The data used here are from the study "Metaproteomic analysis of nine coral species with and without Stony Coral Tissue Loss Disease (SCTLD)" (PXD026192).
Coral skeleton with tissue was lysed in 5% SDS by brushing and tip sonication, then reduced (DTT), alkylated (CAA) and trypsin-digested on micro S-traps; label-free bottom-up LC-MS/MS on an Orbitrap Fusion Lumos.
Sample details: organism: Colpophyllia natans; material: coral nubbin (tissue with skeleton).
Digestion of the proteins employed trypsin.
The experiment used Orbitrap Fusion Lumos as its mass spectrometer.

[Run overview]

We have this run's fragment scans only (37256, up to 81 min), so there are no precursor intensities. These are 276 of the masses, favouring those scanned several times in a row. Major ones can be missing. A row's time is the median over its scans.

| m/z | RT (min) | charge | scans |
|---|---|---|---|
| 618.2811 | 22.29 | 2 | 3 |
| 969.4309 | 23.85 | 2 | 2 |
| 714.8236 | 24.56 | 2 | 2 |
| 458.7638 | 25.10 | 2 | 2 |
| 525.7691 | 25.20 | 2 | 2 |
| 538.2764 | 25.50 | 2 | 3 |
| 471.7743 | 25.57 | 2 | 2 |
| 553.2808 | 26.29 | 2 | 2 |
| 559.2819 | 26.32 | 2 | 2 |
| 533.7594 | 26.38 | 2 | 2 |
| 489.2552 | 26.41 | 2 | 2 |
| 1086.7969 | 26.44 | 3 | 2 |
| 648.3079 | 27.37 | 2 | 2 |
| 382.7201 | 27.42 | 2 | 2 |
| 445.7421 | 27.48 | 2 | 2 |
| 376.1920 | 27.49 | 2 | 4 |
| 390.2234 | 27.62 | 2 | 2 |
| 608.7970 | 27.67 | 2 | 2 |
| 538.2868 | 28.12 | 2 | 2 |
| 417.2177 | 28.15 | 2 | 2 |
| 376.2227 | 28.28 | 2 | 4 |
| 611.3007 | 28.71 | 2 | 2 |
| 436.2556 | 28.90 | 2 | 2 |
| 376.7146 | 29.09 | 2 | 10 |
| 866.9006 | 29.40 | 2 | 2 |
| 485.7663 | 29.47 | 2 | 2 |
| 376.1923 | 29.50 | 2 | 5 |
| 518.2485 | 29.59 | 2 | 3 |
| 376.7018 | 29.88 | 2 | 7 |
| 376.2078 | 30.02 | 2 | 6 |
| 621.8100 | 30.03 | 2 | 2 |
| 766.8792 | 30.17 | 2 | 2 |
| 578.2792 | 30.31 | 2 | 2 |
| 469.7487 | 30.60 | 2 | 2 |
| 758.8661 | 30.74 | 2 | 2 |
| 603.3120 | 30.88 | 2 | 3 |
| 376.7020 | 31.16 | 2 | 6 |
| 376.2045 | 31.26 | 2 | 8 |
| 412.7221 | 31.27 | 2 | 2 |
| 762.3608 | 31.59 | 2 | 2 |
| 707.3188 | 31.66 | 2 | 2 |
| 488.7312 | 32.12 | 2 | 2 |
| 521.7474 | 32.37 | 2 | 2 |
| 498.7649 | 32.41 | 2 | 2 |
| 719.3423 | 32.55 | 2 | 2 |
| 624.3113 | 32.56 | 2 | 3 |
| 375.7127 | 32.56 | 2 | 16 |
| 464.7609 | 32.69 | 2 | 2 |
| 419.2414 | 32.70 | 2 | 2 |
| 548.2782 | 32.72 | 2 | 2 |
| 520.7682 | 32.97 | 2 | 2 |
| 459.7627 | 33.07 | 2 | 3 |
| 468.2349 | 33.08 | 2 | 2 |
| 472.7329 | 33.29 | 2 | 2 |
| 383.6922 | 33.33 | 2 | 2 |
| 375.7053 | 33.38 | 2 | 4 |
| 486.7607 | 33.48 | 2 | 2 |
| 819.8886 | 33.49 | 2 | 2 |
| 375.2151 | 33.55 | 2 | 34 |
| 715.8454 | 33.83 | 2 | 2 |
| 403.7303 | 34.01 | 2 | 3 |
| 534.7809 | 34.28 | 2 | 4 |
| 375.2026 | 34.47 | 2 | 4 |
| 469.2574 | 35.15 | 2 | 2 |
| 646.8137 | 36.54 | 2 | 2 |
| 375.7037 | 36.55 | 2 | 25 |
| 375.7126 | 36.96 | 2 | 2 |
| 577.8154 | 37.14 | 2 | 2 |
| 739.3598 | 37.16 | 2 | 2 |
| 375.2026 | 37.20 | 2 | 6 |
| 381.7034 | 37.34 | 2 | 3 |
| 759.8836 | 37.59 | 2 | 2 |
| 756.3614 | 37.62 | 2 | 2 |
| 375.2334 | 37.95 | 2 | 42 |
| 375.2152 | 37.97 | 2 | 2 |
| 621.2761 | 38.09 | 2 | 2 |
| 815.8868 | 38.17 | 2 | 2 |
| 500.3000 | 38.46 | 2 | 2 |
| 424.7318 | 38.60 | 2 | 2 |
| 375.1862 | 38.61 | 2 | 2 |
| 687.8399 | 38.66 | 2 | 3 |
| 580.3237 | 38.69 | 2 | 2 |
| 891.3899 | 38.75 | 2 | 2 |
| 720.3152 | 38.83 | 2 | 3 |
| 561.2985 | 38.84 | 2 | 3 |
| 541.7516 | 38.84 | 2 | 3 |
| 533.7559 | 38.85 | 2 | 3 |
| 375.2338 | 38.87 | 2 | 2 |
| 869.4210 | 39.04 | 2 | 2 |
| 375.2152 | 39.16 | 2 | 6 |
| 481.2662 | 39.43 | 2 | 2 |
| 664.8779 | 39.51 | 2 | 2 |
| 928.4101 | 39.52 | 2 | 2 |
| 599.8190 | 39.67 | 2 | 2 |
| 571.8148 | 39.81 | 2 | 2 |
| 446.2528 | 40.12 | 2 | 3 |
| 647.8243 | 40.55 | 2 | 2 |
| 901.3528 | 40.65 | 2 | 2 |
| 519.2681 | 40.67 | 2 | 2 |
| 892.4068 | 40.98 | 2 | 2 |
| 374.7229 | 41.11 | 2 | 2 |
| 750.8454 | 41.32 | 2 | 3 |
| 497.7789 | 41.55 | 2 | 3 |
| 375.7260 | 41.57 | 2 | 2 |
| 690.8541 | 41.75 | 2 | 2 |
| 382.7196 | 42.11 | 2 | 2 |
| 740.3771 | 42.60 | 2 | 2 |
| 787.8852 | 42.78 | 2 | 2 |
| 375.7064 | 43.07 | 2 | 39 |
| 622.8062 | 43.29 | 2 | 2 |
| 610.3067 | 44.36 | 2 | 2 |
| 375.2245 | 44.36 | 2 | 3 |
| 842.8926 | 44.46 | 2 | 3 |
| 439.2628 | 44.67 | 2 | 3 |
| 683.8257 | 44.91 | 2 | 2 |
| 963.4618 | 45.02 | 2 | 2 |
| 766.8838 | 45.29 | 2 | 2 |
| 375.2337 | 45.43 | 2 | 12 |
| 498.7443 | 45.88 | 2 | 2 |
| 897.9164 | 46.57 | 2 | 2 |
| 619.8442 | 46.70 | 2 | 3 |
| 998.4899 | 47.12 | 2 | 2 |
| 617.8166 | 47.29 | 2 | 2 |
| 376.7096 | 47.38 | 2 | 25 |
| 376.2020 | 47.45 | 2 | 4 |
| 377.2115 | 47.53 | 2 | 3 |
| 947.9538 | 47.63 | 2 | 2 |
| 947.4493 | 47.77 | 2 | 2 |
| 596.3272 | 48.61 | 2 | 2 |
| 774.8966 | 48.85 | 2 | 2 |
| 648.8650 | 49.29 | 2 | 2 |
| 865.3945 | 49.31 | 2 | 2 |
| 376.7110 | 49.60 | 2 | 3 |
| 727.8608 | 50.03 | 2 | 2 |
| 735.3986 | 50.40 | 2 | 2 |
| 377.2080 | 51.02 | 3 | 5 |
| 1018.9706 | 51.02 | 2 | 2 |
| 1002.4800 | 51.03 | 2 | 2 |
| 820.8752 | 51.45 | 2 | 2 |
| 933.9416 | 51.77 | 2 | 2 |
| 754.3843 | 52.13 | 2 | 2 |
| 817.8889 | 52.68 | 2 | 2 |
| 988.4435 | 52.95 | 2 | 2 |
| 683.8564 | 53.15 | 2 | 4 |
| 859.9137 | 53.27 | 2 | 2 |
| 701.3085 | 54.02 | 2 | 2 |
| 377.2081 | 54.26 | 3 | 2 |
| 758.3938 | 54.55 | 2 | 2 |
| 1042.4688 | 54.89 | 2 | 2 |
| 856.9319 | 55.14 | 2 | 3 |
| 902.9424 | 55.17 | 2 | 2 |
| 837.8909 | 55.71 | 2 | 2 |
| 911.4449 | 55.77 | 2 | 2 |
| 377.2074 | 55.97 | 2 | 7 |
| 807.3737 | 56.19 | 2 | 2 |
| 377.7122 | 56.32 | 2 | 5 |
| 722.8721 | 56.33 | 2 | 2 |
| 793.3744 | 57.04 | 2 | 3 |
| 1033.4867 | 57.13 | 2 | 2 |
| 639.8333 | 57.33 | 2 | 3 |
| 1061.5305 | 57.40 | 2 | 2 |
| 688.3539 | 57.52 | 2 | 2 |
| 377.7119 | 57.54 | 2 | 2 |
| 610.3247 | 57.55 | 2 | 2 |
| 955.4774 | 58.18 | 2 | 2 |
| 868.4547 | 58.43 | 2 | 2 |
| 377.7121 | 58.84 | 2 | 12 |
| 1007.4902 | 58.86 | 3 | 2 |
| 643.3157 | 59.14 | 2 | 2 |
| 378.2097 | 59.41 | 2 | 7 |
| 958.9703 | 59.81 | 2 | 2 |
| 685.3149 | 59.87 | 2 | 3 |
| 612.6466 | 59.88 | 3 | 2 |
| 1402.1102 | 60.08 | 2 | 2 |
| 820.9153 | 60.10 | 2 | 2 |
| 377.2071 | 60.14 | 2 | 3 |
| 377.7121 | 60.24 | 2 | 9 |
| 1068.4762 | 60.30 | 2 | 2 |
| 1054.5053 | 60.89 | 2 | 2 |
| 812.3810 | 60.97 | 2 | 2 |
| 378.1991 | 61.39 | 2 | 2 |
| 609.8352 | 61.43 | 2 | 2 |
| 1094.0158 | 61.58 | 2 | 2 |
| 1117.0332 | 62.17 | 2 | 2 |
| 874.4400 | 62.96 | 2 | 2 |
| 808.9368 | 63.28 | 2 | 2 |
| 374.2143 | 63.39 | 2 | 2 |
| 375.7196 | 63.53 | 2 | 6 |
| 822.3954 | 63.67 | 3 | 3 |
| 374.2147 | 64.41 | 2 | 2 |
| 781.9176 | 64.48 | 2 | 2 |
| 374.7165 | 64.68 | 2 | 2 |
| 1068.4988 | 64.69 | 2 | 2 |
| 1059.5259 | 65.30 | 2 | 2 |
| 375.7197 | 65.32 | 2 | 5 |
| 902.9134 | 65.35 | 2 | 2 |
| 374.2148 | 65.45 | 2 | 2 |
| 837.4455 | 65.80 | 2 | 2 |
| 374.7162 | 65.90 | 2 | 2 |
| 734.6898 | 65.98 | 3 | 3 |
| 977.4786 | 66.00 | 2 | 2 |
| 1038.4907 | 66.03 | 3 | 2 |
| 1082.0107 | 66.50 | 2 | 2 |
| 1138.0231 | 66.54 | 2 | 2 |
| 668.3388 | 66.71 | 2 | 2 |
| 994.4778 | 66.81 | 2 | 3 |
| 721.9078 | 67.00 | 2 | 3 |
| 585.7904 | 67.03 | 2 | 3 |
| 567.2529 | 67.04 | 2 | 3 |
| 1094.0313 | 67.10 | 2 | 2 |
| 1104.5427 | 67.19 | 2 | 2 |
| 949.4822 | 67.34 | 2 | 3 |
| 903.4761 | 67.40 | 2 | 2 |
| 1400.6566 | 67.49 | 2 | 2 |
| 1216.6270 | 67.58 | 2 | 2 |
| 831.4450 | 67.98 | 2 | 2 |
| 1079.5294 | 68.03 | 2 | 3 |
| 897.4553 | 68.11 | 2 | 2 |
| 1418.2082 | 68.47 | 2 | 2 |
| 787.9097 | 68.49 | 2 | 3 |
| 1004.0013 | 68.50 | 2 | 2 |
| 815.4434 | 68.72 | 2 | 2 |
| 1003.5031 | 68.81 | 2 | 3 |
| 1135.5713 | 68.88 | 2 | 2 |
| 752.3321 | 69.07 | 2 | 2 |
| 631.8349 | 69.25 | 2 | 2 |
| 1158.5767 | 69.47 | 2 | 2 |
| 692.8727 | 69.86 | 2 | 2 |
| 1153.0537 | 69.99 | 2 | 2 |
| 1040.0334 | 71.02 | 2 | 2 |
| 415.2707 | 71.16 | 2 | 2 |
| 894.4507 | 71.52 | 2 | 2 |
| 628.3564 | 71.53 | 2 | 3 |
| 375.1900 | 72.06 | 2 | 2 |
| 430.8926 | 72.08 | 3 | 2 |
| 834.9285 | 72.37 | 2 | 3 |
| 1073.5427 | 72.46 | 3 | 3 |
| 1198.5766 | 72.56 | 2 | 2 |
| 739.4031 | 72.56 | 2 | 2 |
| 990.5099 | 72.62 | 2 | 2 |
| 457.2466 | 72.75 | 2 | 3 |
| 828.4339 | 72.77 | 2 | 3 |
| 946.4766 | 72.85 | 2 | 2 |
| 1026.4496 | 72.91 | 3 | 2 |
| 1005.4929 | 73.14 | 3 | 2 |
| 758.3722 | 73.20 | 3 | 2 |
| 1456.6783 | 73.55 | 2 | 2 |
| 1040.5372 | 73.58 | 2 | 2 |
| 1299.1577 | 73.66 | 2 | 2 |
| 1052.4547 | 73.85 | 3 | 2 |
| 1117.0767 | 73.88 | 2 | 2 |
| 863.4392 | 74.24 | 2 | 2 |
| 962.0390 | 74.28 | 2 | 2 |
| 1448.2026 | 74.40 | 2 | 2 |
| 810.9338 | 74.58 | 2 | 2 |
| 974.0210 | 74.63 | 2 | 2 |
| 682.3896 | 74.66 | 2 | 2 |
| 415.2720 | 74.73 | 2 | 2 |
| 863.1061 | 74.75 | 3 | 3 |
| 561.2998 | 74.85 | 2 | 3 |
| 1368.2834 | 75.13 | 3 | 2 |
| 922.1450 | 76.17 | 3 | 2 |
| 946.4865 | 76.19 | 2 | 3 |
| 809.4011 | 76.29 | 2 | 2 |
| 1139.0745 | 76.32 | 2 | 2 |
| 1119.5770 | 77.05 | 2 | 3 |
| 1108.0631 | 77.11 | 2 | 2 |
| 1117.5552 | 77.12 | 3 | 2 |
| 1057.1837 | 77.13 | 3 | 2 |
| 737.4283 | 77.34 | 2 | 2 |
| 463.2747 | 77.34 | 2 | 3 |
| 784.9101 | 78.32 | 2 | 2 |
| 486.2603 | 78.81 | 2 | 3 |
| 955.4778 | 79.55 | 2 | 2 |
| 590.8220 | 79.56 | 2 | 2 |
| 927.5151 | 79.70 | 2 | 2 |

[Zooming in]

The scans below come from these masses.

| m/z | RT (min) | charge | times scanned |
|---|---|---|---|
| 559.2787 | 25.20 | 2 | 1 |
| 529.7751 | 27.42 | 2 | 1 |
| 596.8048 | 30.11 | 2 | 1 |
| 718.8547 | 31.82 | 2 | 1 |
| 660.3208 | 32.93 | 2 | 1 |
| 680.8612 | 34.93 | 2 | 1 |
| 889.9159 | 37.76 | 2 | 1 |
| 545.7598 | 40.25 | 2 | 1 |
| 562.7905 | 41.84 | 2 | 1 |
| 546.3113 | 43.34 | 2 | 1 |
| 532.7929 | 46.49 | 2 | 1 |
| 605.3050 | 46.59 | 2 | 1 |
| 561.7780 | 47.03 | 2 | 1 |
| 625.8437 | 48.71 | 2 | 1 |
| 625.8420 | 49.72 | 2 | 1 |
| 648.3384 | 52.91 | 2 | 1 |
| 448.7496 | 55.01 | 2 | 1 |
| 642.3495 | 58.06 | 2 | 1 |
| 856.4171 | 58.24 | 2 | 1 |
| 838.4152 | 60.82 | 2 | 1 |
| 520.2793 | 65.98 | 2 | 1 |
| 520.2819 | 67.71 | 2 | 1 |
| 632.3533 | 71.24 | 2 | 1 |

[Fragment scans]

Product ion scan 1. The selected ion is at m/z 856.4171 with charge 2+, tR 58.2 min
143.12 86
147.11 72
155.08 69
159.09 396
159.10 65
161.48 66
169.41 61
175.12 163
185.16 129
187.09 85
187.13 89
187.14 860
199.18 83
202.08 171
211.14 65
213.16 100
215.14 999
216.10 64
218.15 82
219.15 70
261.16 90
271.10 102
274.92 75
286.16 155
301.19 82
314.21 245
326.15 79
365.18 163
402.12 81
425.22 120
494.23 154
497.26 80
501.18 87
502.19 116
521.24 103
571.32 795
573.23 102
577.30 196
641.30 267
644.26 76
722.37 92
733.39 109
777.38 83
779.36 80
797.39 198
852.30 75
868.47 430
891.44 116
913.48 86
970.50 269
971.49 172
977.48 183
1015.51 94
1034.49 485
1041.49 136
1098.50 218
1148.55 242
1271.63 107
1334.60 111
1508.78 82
ID: TIVWNGPM(+15.99)GVFEMSK, probability 0.99
Annotated peaks:
ion	m/z
b2	215.14
a2	187.14
imm W	159.09
y5	641.30
b3	314.21
y11-CH4SO	1148.55
y10	1098.50
y7	797.39
y9-CH4SO	977.48
y3	365.18
y4	494.23
y9	1041.49
y9++	521.24
y7-H2O	779.36
y1	147.11

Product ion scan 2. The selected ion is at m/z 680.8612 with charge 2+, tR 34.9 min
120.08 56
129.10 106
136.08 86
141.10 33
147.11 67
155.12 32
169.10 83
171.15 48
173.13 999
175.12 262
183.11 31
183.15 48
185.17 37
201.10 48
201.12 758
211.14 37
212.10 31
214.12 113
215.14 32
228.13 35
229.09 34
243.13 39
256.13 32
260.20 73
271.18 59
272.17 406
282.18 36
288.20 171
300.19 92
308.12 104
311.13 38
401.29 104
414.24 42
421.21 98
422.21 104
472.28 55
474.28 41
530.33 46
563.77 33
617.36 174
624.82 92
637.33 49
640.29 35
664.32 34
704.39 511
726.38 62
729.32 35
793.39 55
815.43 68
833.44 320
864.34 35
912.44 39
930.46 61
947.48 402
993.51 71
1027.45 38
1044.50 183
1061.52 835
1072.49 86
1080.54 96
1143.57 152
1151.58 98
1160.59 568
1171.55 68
ID: TVVNNESSEIIR, probability 0.99
Annotated peaks:
ion	m/z
a2	173.13
y9	1061.52
b2	201.12
y10	1160.59
y6	704.39
y8	947.48
y7	833.44
y1	175.12
y9-NH3	1044.50
y5	617.36
y2	288.20
y10-NH3	1143.57
int VN	214.12
y3	401.29
b3	300.19
y7-H2O	815.43
y8-NH3	930.46
y2-NH3	271.18
y4	530.33
b4	414.24
int EI	243.13
b3-H2O	282.18
b6-NH3	640.29
int NN	229.09
int EI-CO	215.14
b2-H2O	183.11

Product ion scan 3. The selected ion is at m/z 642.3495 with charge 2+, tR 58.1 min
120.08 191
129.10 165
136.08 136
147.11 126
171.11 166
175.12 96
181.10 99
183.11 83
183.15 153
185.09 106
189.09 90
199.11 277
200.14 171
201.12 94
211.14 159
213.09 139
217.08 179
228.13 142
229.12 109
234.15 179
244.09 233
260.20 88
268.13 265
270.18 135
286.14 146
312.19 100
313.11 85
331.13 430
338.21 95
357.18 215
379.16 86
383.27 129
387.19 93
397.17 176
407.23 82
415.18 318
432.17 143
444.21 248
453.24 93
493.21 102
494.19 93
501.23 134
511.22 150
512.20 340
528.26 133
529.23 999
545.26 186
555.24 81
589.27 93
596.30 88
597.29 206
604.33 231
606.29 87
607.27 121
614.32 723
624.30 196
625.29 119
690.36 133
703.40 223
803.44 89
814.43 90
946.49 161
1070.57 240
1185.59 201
ID: (-17.03)-QLLDQVEQISK, probability 0.90
Annotated peaks:
ion	m/z
y5	604.33
y6	703.40
y2	234.15
y1-H2O	129.10
y8	946.49
y1	147.11
b3	338.21
b4	453.24
y7-NH3	814.43
y7-H2O++	407.23

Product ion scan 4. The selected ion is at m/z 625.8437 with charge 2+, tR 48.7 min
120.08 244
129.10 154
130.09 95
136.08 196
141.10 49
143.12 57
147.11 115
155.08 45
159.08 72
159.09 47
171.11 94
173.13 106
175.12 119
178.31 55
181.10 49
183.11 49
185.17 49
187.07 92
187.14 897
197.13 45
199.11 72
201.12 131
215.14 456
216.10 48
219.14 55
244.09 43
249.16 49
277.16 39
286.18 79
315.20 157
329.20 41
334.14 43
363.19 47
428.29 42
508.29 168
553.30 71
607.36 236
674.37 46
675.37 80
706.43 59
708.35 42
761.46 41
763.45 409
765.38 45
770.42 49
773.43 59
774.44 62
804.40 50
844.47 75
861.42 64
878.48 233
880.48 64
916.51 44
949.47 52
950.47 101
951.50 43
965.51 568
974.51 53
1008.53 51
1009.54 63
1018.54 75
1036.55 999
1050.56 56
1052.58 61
ID: TLASDGVVGLYR, probability 0.99
Annotated peaks:
ion	m/z
y10	1036.55
a2	187.14
y9	965.51
b2	215.14
y7	763.45
y5	607.36
y8	878.48
imm Y	136.08
y4	508.29
y1	175.12
int GL	171.11
b3	286.18
y10-H2O	1018.54
int AS	159.08
y6	706.43
int GL-CO	143.12
int LY-CO	249.16
b2-H2O	197.13
int LY	277.16

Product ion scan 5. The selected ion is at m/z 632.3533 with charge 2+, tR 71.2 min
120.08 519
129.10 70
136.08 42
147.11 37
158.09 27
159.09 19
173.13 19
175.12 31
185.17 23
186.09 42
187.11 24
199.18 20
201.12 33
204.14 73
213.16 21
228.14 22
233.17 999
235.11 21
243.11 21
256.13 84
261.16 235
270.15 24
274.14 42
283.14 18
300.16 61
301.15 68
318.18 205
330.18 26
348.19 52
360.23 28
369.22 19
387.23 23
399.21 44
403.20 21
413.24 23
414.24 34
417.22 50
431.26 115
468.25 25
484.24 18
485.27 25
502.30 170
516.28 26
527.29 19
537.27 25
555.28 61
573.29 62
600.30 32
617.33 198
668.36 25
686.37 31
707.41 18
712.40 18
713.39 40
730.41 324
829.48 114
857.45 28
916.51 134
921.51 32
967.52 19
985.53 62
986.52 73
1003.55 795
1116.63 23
ID: FVTSVLDALNGK, probability 0.99
Annotated peaks:
ion	m/z
imm F	120.08
y7	730.41
y3	318.18
y6	617.33
y5	502.30
y9	916.51
y4	431.26
y8	829.48
y2	204.14
y1-H2O	129.10
y3-NH3	301.15
int LDA	300.16
b3	348.19
b4-H2O	417.22
y7-NH3	713.39
y1	147.11
y4-NH3	414.24
int VT	201.12
y6-NH3	600.30
b5-H2O	516.28
b3-H2O	330.18
y5-NH3	485.27
y2-NH3	187.11
y11	1116.63
int VTSV	387.23
int VL-CO	185.17
int LDAL	413.24
int LN	228.14
int VL	213.16
int VT-CO	173.13
y7-H2O	712.40

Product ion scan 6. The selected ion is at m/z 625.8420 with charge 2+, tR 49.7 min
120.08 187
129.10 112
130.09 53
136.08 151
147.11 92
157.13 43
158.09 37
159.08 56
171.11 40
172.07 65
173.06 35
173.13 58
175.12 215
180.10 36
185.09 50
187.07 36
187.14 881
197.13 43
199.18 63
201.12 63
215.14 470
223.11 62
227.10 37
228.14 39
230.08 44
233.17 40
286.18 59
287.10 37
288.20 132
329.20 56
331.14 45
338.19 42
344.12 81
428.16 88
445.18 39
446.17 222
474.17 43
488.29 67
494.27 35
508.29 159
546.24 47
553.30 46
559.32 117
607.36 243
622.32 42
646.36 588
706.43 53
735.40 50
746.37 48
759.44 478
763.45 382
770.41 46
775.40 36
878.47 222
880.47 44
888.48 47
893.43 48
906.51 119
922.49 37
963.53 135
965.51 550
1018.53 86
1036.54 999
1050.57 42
Same precursor as scan 4. Shared peaks include that scan's y1, y4, y5, y6, y7, y8, y9 and y10.
ID: TLASDGVVGLYR, probability 0.99
Annotated peaks:
ion	m/z
y10	1036.54
a2	187.14
y9	965.51
b2	215.14
y7	763.45
y5	607.36
y8	878.47
y1	175.12
y4	508.29
imm Y	136.08
y10-H2O	1018.53
b3	286.18
int AS	159.08
y6	706.43
b2-H2O	197.13
y2	338.19
int GL	171.11
y1-NH3	158.09
Further peaks fit a co-eluting peptide: DGNGFISAAELR, 2+, precursor 625.32. Ions: b2 173.06, b3 287.10, y2 288.20, b4 344.12, y4 488.29, y5 559.32, y6 646.36, y7 759.44, y8 906.51, y9 963.53

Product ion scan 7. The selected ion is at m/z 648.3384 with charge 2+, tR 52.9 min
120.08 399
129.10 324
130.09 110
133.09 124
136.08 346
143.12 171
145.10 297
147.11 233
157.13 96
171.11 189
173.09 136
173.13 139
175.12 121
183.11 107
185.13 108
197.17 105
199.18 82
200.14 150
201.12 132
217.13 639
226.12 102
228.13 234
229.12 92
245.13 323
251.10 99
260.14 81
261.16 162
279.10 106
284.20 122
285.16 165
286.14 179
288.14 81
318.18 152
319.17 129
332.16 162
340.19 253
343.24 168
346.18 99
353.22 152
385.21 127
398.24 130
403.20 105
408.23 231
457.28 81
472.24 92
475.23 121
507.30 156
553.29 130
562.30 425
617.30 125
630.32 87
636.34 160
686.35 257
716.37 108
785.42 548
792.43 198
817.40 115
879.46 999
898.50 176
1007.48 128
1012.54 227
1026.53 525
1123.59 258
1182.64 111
ID: TAPFSGVEVFNK, probability 0.99
Annotated peaks:
ion	m/z
y8	879.46
y9	1026.53
y10++	562.30
imm F	120.08
y1-H2O	129.10
a2	145.10
y10	1123.59
y1	147.11
y3	408.23
y7	792.43
int GVE	286.14
int PFS	332.16
y2	261.16
y5	636.34
y4	507.30
b2	173.09
y10-H2O++	553.29
int GVEV	385.21
int PFSGVE	617.30
y1-NH3	130.09
int APFS	403.20

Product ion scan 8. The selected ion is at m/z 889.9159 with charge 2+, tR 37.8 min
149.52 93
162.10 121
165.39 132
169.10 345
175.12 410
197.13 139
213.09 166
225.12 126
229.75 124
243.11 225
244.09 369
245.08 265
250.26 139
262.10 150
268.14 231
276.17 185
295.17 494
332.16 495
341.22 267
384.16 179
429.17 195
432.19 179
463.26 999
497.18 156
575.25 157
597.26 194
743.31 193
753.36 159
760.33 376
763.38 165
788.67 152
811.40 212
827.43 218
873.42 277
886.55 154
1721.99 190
ID: no confident match

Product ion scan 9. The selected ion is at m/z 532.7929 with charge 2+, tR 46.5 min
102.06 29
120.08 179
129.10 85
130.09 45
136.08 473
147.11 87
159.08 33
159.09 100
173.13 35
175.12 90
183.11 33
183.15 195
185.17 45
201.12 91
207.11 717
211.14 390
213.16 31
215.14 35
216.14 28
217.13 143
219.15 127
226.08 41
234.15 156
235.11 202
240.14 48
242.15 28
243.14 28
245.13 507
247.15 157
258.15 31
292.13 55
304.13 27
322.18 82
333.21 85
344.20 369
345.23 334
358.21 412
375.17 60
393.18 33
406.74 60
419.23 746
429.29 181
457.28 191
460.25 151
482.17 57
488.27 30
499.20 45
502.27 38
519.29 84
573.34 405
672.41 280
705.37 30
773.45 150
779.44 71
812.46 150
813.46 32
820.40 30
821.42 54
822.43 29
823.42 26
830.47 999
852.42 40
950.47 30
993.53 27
ID: AYGTVIDGLR, probability 0.99
Annotated peaks:
ion	m/z
y8	830.47
a2	207.11
imm Y	136.08
y5	573.34
y3	345.23
y6	672.41
b2	235.11
y4	460.25
y8-H2O	812.46
y7	773.45
int TV	201.12
y1	175.12
b4-H2O	375.17
y8-H2O++	406.74
b3	292.13
int GTV-H2O	240.14
int VI-CO	185.17
int TV-CO	173.13
b4	393.18
int TV-H2O	183.11
int GT	159.08
y8-NH3	813.46
int VI	213.16
int GTV	258.15
y9-H2O++	488.27
y9	993.53

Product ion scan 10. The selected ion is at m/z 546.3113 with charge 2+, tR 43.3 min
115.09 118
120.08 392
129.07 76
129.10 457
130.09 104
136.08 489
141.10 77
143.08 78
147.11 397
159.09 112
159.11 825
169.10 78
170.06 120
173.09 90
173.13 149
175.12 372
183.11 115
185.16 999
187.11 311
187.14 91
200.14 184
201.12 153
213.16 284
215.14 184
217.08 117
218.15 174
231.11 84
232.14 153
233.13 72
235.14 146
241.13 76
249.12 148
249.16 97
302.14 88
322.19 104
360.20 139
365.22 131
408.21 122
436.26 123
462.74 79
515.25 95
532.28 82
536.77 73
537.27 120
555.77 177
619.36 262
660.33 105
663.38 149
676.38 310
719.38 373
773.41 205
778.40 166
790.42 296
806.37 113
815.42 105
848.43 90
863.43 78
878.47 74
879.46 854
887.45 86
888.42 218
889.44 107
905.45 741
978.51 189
ID: IVTDNLAFAK, probability 0.99
Annotated peaks:
ion	m/z
a2	185.16
y8	879.46
y1-H2O	129.10
y1	147.11
imm F	120.08
b2	213.16
y9	978.51
y2-H2O	200.14
y2	218.15
y7	778.40
y2-NH3	201.12
y6	663.38
y3	365.22
y4	436.26
y1-NH3	130.09

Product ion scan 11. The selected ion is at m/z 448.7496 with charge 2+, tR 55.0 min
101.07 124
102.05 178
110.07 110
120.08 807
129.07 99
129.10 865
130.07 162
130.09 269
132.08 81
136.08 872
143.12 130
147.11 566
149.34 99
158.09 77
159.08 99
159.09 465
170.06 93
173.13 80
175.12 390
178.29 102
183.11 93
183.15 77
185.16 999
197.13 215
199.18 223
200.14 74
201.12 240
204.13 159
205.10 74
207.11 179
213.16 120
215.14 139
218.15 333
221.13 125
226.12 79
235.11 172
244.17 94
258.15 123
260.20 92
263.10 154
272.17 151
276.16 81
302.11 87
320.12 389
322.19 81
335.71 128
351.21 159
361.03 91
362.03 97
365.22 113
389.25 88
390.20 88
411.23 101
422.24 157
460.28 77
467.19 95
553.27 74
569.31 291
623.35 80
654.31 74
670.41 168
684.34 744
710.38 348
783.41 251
ID: IVDFGFAK, probability 0.50; LVDFGFAK, probability 0.50
Leucine and isoleucine cannot be told apart here.
Annotated peaks, assuming the first:
ion	m/z
a2	185.16
y1-H2O	129.10
imm F	120.08
y6	684.34
y1	147.11
int DFG	320.12
y2	218.15
y5	569.31
y1-NH3	130.09
y7	783.41
y2-NH3	201.12
y4	422.24
b2	213.16
y3	365.22
int DFGF	467.19
y2-H2O	200.14

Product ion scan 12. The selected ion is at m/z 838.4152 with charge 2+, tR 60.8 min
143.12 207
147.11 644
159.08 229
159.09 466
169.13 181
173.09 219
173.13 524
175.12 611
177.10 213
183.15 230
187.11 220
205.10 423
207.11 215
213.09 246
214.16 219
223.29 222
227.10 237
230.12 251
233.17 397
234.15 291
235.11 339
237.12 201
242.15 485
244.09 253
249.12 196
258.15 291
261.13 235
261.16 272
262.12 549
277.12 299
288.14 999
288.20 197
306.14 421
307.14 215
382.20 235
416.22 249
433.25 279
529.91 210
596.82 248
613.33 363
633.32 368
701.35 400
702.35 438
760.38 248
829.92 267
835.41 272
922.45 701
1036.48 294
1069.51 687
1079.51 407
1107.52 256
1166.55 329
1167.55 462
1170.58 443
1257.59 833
ID: ASFLSTFSTTAEQASK, probability 0.99
Annotated peaks:
ion	m/z
b3-H2O	288.14
y12	1257.59
y9	922.45
y10	1069.51
y1	147.11
y11	1170.58
b3	306.14
y6	633.32
y2	234.15
y4	433.25
y8	835.41
y4-NH3	416.22
b2	159.08

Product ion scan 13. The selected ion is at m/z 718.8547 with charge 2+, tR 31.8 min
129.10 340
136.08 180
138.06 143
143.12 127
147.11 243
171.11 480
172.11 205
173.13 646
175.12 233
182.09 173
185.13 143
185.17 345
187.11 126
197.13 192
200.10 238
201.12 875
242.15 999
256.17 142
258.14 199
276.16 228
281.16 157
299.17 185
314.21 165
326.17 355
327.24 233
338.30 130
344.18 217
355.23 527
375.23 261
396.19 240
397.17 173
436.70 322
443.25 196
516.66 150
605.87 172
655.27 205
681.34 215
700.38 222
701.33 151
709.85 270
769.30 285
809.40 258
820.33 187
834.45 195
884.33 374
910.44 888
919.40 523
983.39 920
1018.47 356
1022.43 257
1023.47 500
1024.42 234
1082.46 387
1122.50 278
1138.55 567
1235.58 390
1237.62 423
ID: VAALVVDNGSGM(+15.99)C(+57.02)K, probability 0.99
Annotated peaks:
ion	m/z
b3	242.15
y9	983.39
b4	355.23
b2	171.11
y10	1082.46
y8	884.33
y10-CH4SO	1018.47
y1-H2O	129.10
y7	769.30
p-H2O++	709.85
y1	147.11
a4	327.24
y8-CH4SO	820.33
int AAL	256.17
a2	143.12

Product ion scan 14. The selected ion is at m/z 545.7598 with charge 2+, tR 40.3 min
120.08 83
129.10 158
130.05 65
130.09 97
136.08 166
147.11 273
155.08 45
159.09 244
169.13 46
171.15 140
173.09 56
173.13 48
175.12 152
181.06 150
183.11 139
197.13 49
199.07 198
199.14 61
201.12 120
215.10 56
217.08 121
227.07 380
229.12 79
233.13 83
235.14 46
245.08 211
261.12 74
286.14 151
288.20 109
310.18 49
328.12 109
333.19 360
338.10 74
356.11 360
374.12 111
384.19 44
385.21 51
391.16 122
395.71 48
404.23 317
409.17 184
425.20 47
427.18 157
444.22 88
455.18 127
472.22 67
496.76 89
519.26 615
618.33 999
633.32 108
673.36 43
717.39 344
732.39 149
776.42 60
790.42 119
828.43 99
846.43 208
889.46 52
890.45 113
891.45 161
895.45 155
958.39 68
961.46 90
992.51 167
ID: EDEVVDAWK, probability 0.99
Annotated peaks:
ion	m/z
y5	618.33
y4	519.26
b2-H2O	227.07
b3-H2O	356.11
y2	333.19
y6	717.39
y3	404.23
y1	147.11
imm W	159.09
b2	245.08
y7	846.43
y1-H2O	129.10
int VDA	286.14
int VV-CO	171.15
b4-H2O	455.18
a2	217.08
int EV-CO	201.12
b3	374.12
y7-H2O	828.43
y1-NH3	130.09
y8	961.46
int EV	229.12
int VDAW	472.22
int VV	199.14
int VD	215.10
int VVDA	385.21

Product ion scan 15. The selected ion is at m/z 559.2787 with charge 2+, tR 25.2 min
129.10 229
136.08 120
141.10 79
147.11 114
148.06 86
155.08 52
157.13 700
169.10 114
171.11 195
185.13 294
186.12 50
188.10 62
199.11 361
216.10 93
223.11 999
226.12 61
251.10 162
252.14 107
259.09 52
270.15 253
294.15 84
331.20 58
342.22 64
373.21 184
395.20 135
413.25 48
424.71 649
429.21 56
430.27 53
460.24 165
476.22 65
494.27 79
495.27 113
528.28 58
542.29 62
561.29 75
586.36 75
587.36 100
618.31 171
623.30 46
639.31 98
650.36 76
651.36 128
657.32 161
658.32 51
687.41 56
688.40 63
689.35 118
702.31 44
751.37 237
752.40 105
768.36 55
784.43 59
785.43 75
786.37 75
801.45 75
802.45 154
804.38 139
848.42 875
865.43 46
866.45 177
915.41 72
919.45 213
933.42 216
ID: TPAPGAYSPEK, probability 0.90
Annotated peaks:
ion	m/z
y8	848.42
y8++	424.71
b2	199.11
b3	270.15
y7	751.37
y1-H2O	129.10
y9	919.45
a2	171.11
y3	373.21
y4	460.24
imm Y	136.08
y1	147.11
b3-H2O	252.14
int PGAYS	476.22
int APG	226.12
b7	658.32
y5	623.30

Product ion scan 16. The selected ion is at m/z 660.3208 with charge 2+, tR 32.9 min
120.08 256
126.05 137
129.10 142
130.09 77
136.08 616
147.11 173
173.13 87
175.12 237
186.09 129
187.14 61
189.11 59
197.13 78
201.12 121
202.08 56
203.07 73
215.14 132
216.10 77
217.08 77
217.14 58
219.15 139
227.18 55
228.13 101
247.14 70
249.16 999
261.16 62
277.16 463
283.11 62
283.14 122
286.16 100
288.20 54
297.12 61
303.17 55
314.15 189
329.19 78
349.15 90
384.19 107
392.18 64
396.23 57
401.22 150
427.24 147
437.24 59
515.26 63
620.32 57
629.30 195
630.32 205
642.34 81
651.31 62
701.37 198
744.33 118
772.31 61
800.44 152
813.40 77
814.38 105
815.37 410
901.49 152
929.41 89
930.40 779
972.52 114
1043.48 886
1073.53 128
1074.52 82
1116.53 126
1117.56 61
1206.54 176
ID: IYIDAN(+0.98)NNPER, probability 0.95
Annotated peaks:
ion	m/z
a2	249.16
y9	1043.48
y8	930.40
imm Y	136.08
b2	277.16
y7	815.37
y1	175.12
y5	629.30
y10	1206.54
y3	401.22
y6	744.33
y3-NH3	384.19
int YID	392.18
y4	515.26
p-H2O++	651.31

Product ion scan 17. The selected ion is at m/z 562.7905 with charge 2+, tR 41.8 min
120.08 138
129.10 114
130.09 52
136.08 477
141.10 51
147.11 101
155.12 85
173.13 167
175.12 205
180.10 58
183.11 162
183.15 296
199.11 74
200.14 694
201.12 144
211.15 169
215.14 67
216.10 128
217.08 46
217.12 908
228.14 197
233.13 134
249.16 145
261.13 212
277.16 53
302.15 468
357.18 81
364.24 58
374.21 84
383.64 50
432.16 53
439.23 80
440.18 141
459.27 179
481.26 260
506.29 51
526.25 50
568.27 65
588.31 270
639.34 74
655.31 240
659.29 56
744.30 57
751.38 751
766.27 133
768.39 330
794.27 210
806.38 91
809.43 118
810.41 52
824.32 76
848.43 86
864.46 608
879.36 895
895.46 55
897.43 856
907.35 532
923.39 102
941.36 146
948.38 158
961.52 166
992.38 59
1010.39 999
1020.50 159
ID: YPLYEAVNR, probability 0.99
Annotated peaks:
ion	m/z
y6	751.38
y7	864.46
imm Y	136.08
y5	588.31
y8++	481.26
b2	261.13
y1	175.12
y4	459.27
y8	961.52
a2	233.13
b3	374.21

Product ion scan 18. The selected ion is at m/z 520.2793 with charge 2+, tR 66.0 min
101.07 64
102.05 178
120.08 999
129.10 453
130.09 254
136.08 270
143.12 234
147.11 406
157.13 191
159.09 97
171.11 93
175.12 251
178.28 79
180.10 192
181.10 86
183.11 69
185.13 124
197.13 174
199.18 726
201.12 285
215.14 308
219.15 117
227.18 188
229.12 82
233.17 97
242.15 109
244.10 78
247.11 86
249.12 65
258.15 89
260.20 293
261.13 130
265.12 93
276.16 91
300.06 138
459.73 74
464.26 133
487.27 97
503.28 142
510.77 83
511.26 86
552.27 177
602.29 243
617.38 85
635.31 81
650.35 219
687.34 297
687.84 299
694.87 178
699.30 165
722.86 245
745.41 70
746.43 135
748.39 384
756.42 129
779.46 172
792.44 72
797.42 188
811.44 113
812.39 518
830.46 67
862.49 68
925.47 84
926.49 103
ID: LILM(+15.99)EEFK via the M+1 peak, probability 0.85
Annotated peaks:
ion	m/z
imm F	120.08
a2	199.18
y6	812.39
y1-H2O	129.10
y1	147.11
y6-CH4SO	748.39
y1-NH3	130.09
b2	227.18
imm E	102.05
y4	552.27
y5	699.30
y7	925.47
y5-CH4SO	635.31

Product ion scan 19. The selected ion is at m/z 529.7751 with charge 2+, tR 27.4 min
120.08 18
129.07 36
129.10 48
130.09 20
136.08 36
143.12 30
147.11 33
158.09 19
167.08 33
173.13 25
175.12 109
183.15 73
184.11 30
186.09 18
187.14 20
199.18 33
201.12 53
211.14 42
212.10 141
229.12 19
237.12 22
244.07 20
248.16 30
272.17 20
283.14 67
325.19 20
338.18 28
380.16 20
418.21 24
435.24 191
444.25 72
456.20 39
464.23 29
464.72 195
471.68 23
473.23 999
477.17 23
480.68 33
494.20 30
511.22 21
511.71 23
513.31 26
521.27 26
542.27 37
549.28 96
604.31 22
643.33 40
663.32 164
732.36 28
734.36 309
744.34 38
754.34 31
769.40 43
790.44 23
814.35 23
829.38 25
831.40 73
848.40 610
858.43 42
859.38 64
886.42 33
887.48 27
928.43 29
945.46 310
ID: IPNANNPYR, probability 0.99
Annotated peaks:
ion	m/z
y8++	473.23
y7	848.40
y8	945.46
y6	734.36
y8-NH3++	464.72
y3	435.24
y5	663.32
int PN	212.10
y1	175.12
y4	549.28
a2	183.15
int PNA	283.14
b2	211.14
imm Y	136.08
int PN-CO	184.11
y8-NH3	928.43
y2	338.18
y3-NH3	418.21
b3	325.19
y1-NH3	158.09
int NA	186.09

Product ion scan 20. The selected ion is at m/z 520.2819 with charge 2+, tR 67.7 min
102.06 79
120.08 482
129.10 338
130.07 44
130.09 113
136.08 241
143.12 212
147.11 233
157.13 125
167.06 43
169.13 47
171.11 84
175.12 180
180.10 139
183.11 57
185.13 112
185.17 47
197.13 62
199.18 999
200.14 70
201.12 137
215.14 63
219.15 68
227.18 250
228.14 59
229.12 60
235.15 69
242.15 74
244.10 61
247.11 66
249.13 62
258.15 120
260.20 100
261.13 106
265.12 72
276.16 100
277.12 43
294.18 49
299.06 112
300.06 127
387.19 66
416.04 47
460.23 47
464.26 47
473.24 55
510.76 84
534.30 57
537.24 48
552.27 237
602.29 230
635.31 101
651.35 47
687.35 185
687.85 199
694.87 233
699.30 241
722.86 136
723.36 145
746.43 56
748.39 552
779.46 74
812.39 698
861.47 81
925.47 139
ID: LILM(+15.99)EEFK via the M+1 peak, probability 0.99
Annotated peaks:
ion	m/z
a2	199.18
y6	812.39
y6-CH4SO	748.39
imm F	120.08
y1-H2O	129.10
b2	227.18
y5	699.30
y4	552.27
y1	147.11
y7	925.47
y1-NH3	130.09
y5-CH4SO	635.31
y7-CH4SO	861.47
imm E	102.06
y2	294.18

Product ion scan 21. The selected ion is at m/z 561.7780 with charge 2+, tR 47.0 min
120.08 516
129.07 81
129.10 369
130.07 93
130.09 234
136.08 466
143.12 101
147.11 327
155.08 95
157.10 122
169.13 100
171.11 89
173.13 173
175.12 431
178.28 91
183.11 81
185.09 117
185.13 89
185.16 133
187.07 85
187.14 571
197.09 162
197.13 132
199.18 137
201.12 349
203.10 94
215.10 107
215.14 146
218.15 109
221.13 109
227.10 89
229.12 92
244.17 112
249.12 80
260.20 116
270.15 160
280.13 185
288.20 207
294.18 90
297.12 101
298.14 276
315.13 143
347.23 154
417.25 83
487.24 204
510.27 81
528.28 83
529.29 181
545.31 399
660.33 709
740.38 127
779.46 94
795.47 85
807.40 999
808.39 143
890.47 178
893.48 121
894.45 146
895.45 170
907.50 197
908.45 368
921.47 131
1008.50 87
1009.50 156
ID: (+42.01)-ATTFDQELR, probability 0.99
Annotated peaks:
ion	m/z
y6	807.40
y5	660.33
imm F	120.08
y1	175.12
y4	545.31
y7	908.45
b3-H2O	298.14
y2	288.20
b2-H2O	197.09
y8	1009.50
b2	215.10
y4-NH3	528.28
y3	417.25

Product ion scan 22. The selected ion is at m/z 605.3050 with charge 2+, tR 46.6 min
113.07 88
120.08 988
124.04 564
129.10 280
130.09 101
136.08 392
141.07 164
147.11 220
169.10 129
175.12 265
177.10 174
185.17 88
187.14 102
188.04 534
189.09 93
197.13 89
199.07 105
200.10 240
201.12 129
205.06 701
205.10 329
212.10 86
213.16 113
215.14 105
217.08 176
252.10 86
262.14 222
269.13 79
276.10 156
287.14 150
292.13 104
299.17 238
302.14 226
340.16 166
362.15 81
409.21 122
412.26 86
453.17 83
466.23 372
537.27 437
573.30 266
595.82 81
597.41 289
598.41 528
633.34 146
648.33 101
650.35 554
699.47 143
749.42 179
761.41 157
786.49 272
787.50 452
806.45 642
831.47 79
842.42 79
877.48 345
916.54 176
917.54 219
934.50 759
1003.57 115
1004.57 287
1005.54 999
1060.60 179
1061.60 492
ID: GM(+15.99)AGAGVLAGFDK, probability 0.99
Annotated peaks:
ion	m/z
y11	1005.54
imm F	120.08
y10	934.50
b2	205.06
y8	806.45
y6	650.35
y5	537.27
y4	466.23
y9	877.48
int GF	205.10
y1-H2O	129.10
p-CH4SO++	573.30
int AGA	200.10
y2	262.14
y1	147.11
y7	749.42
int GF-CO	177.10
b5-CH4SO	340.16
b2-CH4SO	141.07
b3	276.10
y3	409.21
int VL	213.16
y1-NH3	130.09
int VL-CO	185.17
b3-CH4SO	212.10
b4-CH4SO	269.13

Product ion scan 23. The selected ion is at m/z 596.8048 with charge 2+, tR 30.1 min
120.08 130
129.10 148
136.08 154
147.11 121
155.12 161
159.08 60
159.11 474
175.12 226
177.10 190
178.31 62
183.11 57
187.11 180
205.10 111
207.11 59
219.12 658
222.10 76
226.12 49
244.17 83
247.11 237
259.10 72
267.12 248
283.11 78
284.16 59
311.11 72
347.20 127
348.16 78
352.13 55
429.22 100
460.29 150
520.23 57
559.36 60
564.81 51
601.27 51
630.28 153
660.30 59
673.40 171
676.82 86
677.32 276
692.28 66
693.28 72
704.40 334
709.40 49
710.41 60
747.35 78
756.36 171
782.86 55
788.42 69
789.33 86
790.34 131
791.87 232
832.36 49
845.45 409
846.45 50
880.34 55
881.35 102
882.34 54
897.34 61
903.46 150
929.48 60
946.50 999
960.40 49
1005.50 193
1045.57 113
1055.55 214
ID: M(+15.99)VTGDNVITAR, probability 0.99
Annotated peaks:
ion	m/z
y9	946.50
a2	219.12
y8	845.45
b2	247.11
y1	175.12
y6	673.40
y4	460.29
y3	347.20
y10	1045.57
b3	348.16
y7	788.42
y5	559.36
y9-NH3	929.48
b3-CH4SO	284.16
b2-CH4SO	183.11
p-CH4SO++	564.81

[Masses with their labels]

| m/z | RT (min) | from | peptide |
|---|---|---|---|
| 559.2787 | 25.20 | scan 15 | TPAPGAYSPEK |
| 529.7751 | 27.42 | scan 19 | IPNANNPYR |
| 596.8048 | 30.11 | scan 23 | M(+15.99)VTGDNVITAR |
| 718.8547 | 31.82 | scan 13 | VAALVVDNGSGM(+15.99)C(+57.02)K |
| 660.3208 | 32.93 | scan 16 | IYIDAN(+0.98)NNPER |
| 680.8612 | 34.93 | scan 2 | TVVNNESSEIIR |
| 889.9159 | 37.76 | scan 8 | unlabelled |
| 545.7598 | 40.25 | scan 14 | EDEVVDAWK |
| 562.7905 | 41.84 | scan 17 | YPLYEAVNR |
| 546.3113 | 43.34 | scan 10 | IVTDNLAFAK |
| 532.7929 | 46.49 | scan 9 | AYGTVIDGLR |
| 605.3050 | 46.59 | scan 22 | GM(+15.99)AGAGVLAGFDK |
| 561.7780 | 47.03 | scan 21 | (+42.01)-ATTFDQELR |
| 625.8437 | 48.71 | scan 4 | TLASDGVVGLYR |
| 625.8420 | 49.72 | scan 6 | TLASDGVVGLYR |
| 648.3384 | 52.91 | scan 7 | TAPFSGVEVFNK |
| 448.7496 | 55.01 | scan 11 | IVDFGFAK (I or L uncertain) |
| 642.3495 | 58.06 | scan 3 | (-17.03)-QLLDQVEQISK |
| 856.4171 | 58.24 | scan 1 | TIVWNGPM(+15.99)GVFEMSK |
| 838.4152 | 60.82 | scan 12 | ASFLSTFSTTAEQASK |
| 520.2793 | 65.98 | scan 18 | LILM(+15.99)EEFK via the M+1 peak |
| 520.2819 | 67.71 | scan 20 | LILM(+15.99)EEFK via the M+1 peak |
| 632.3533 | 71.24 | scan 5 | FVTSVLDALNGK |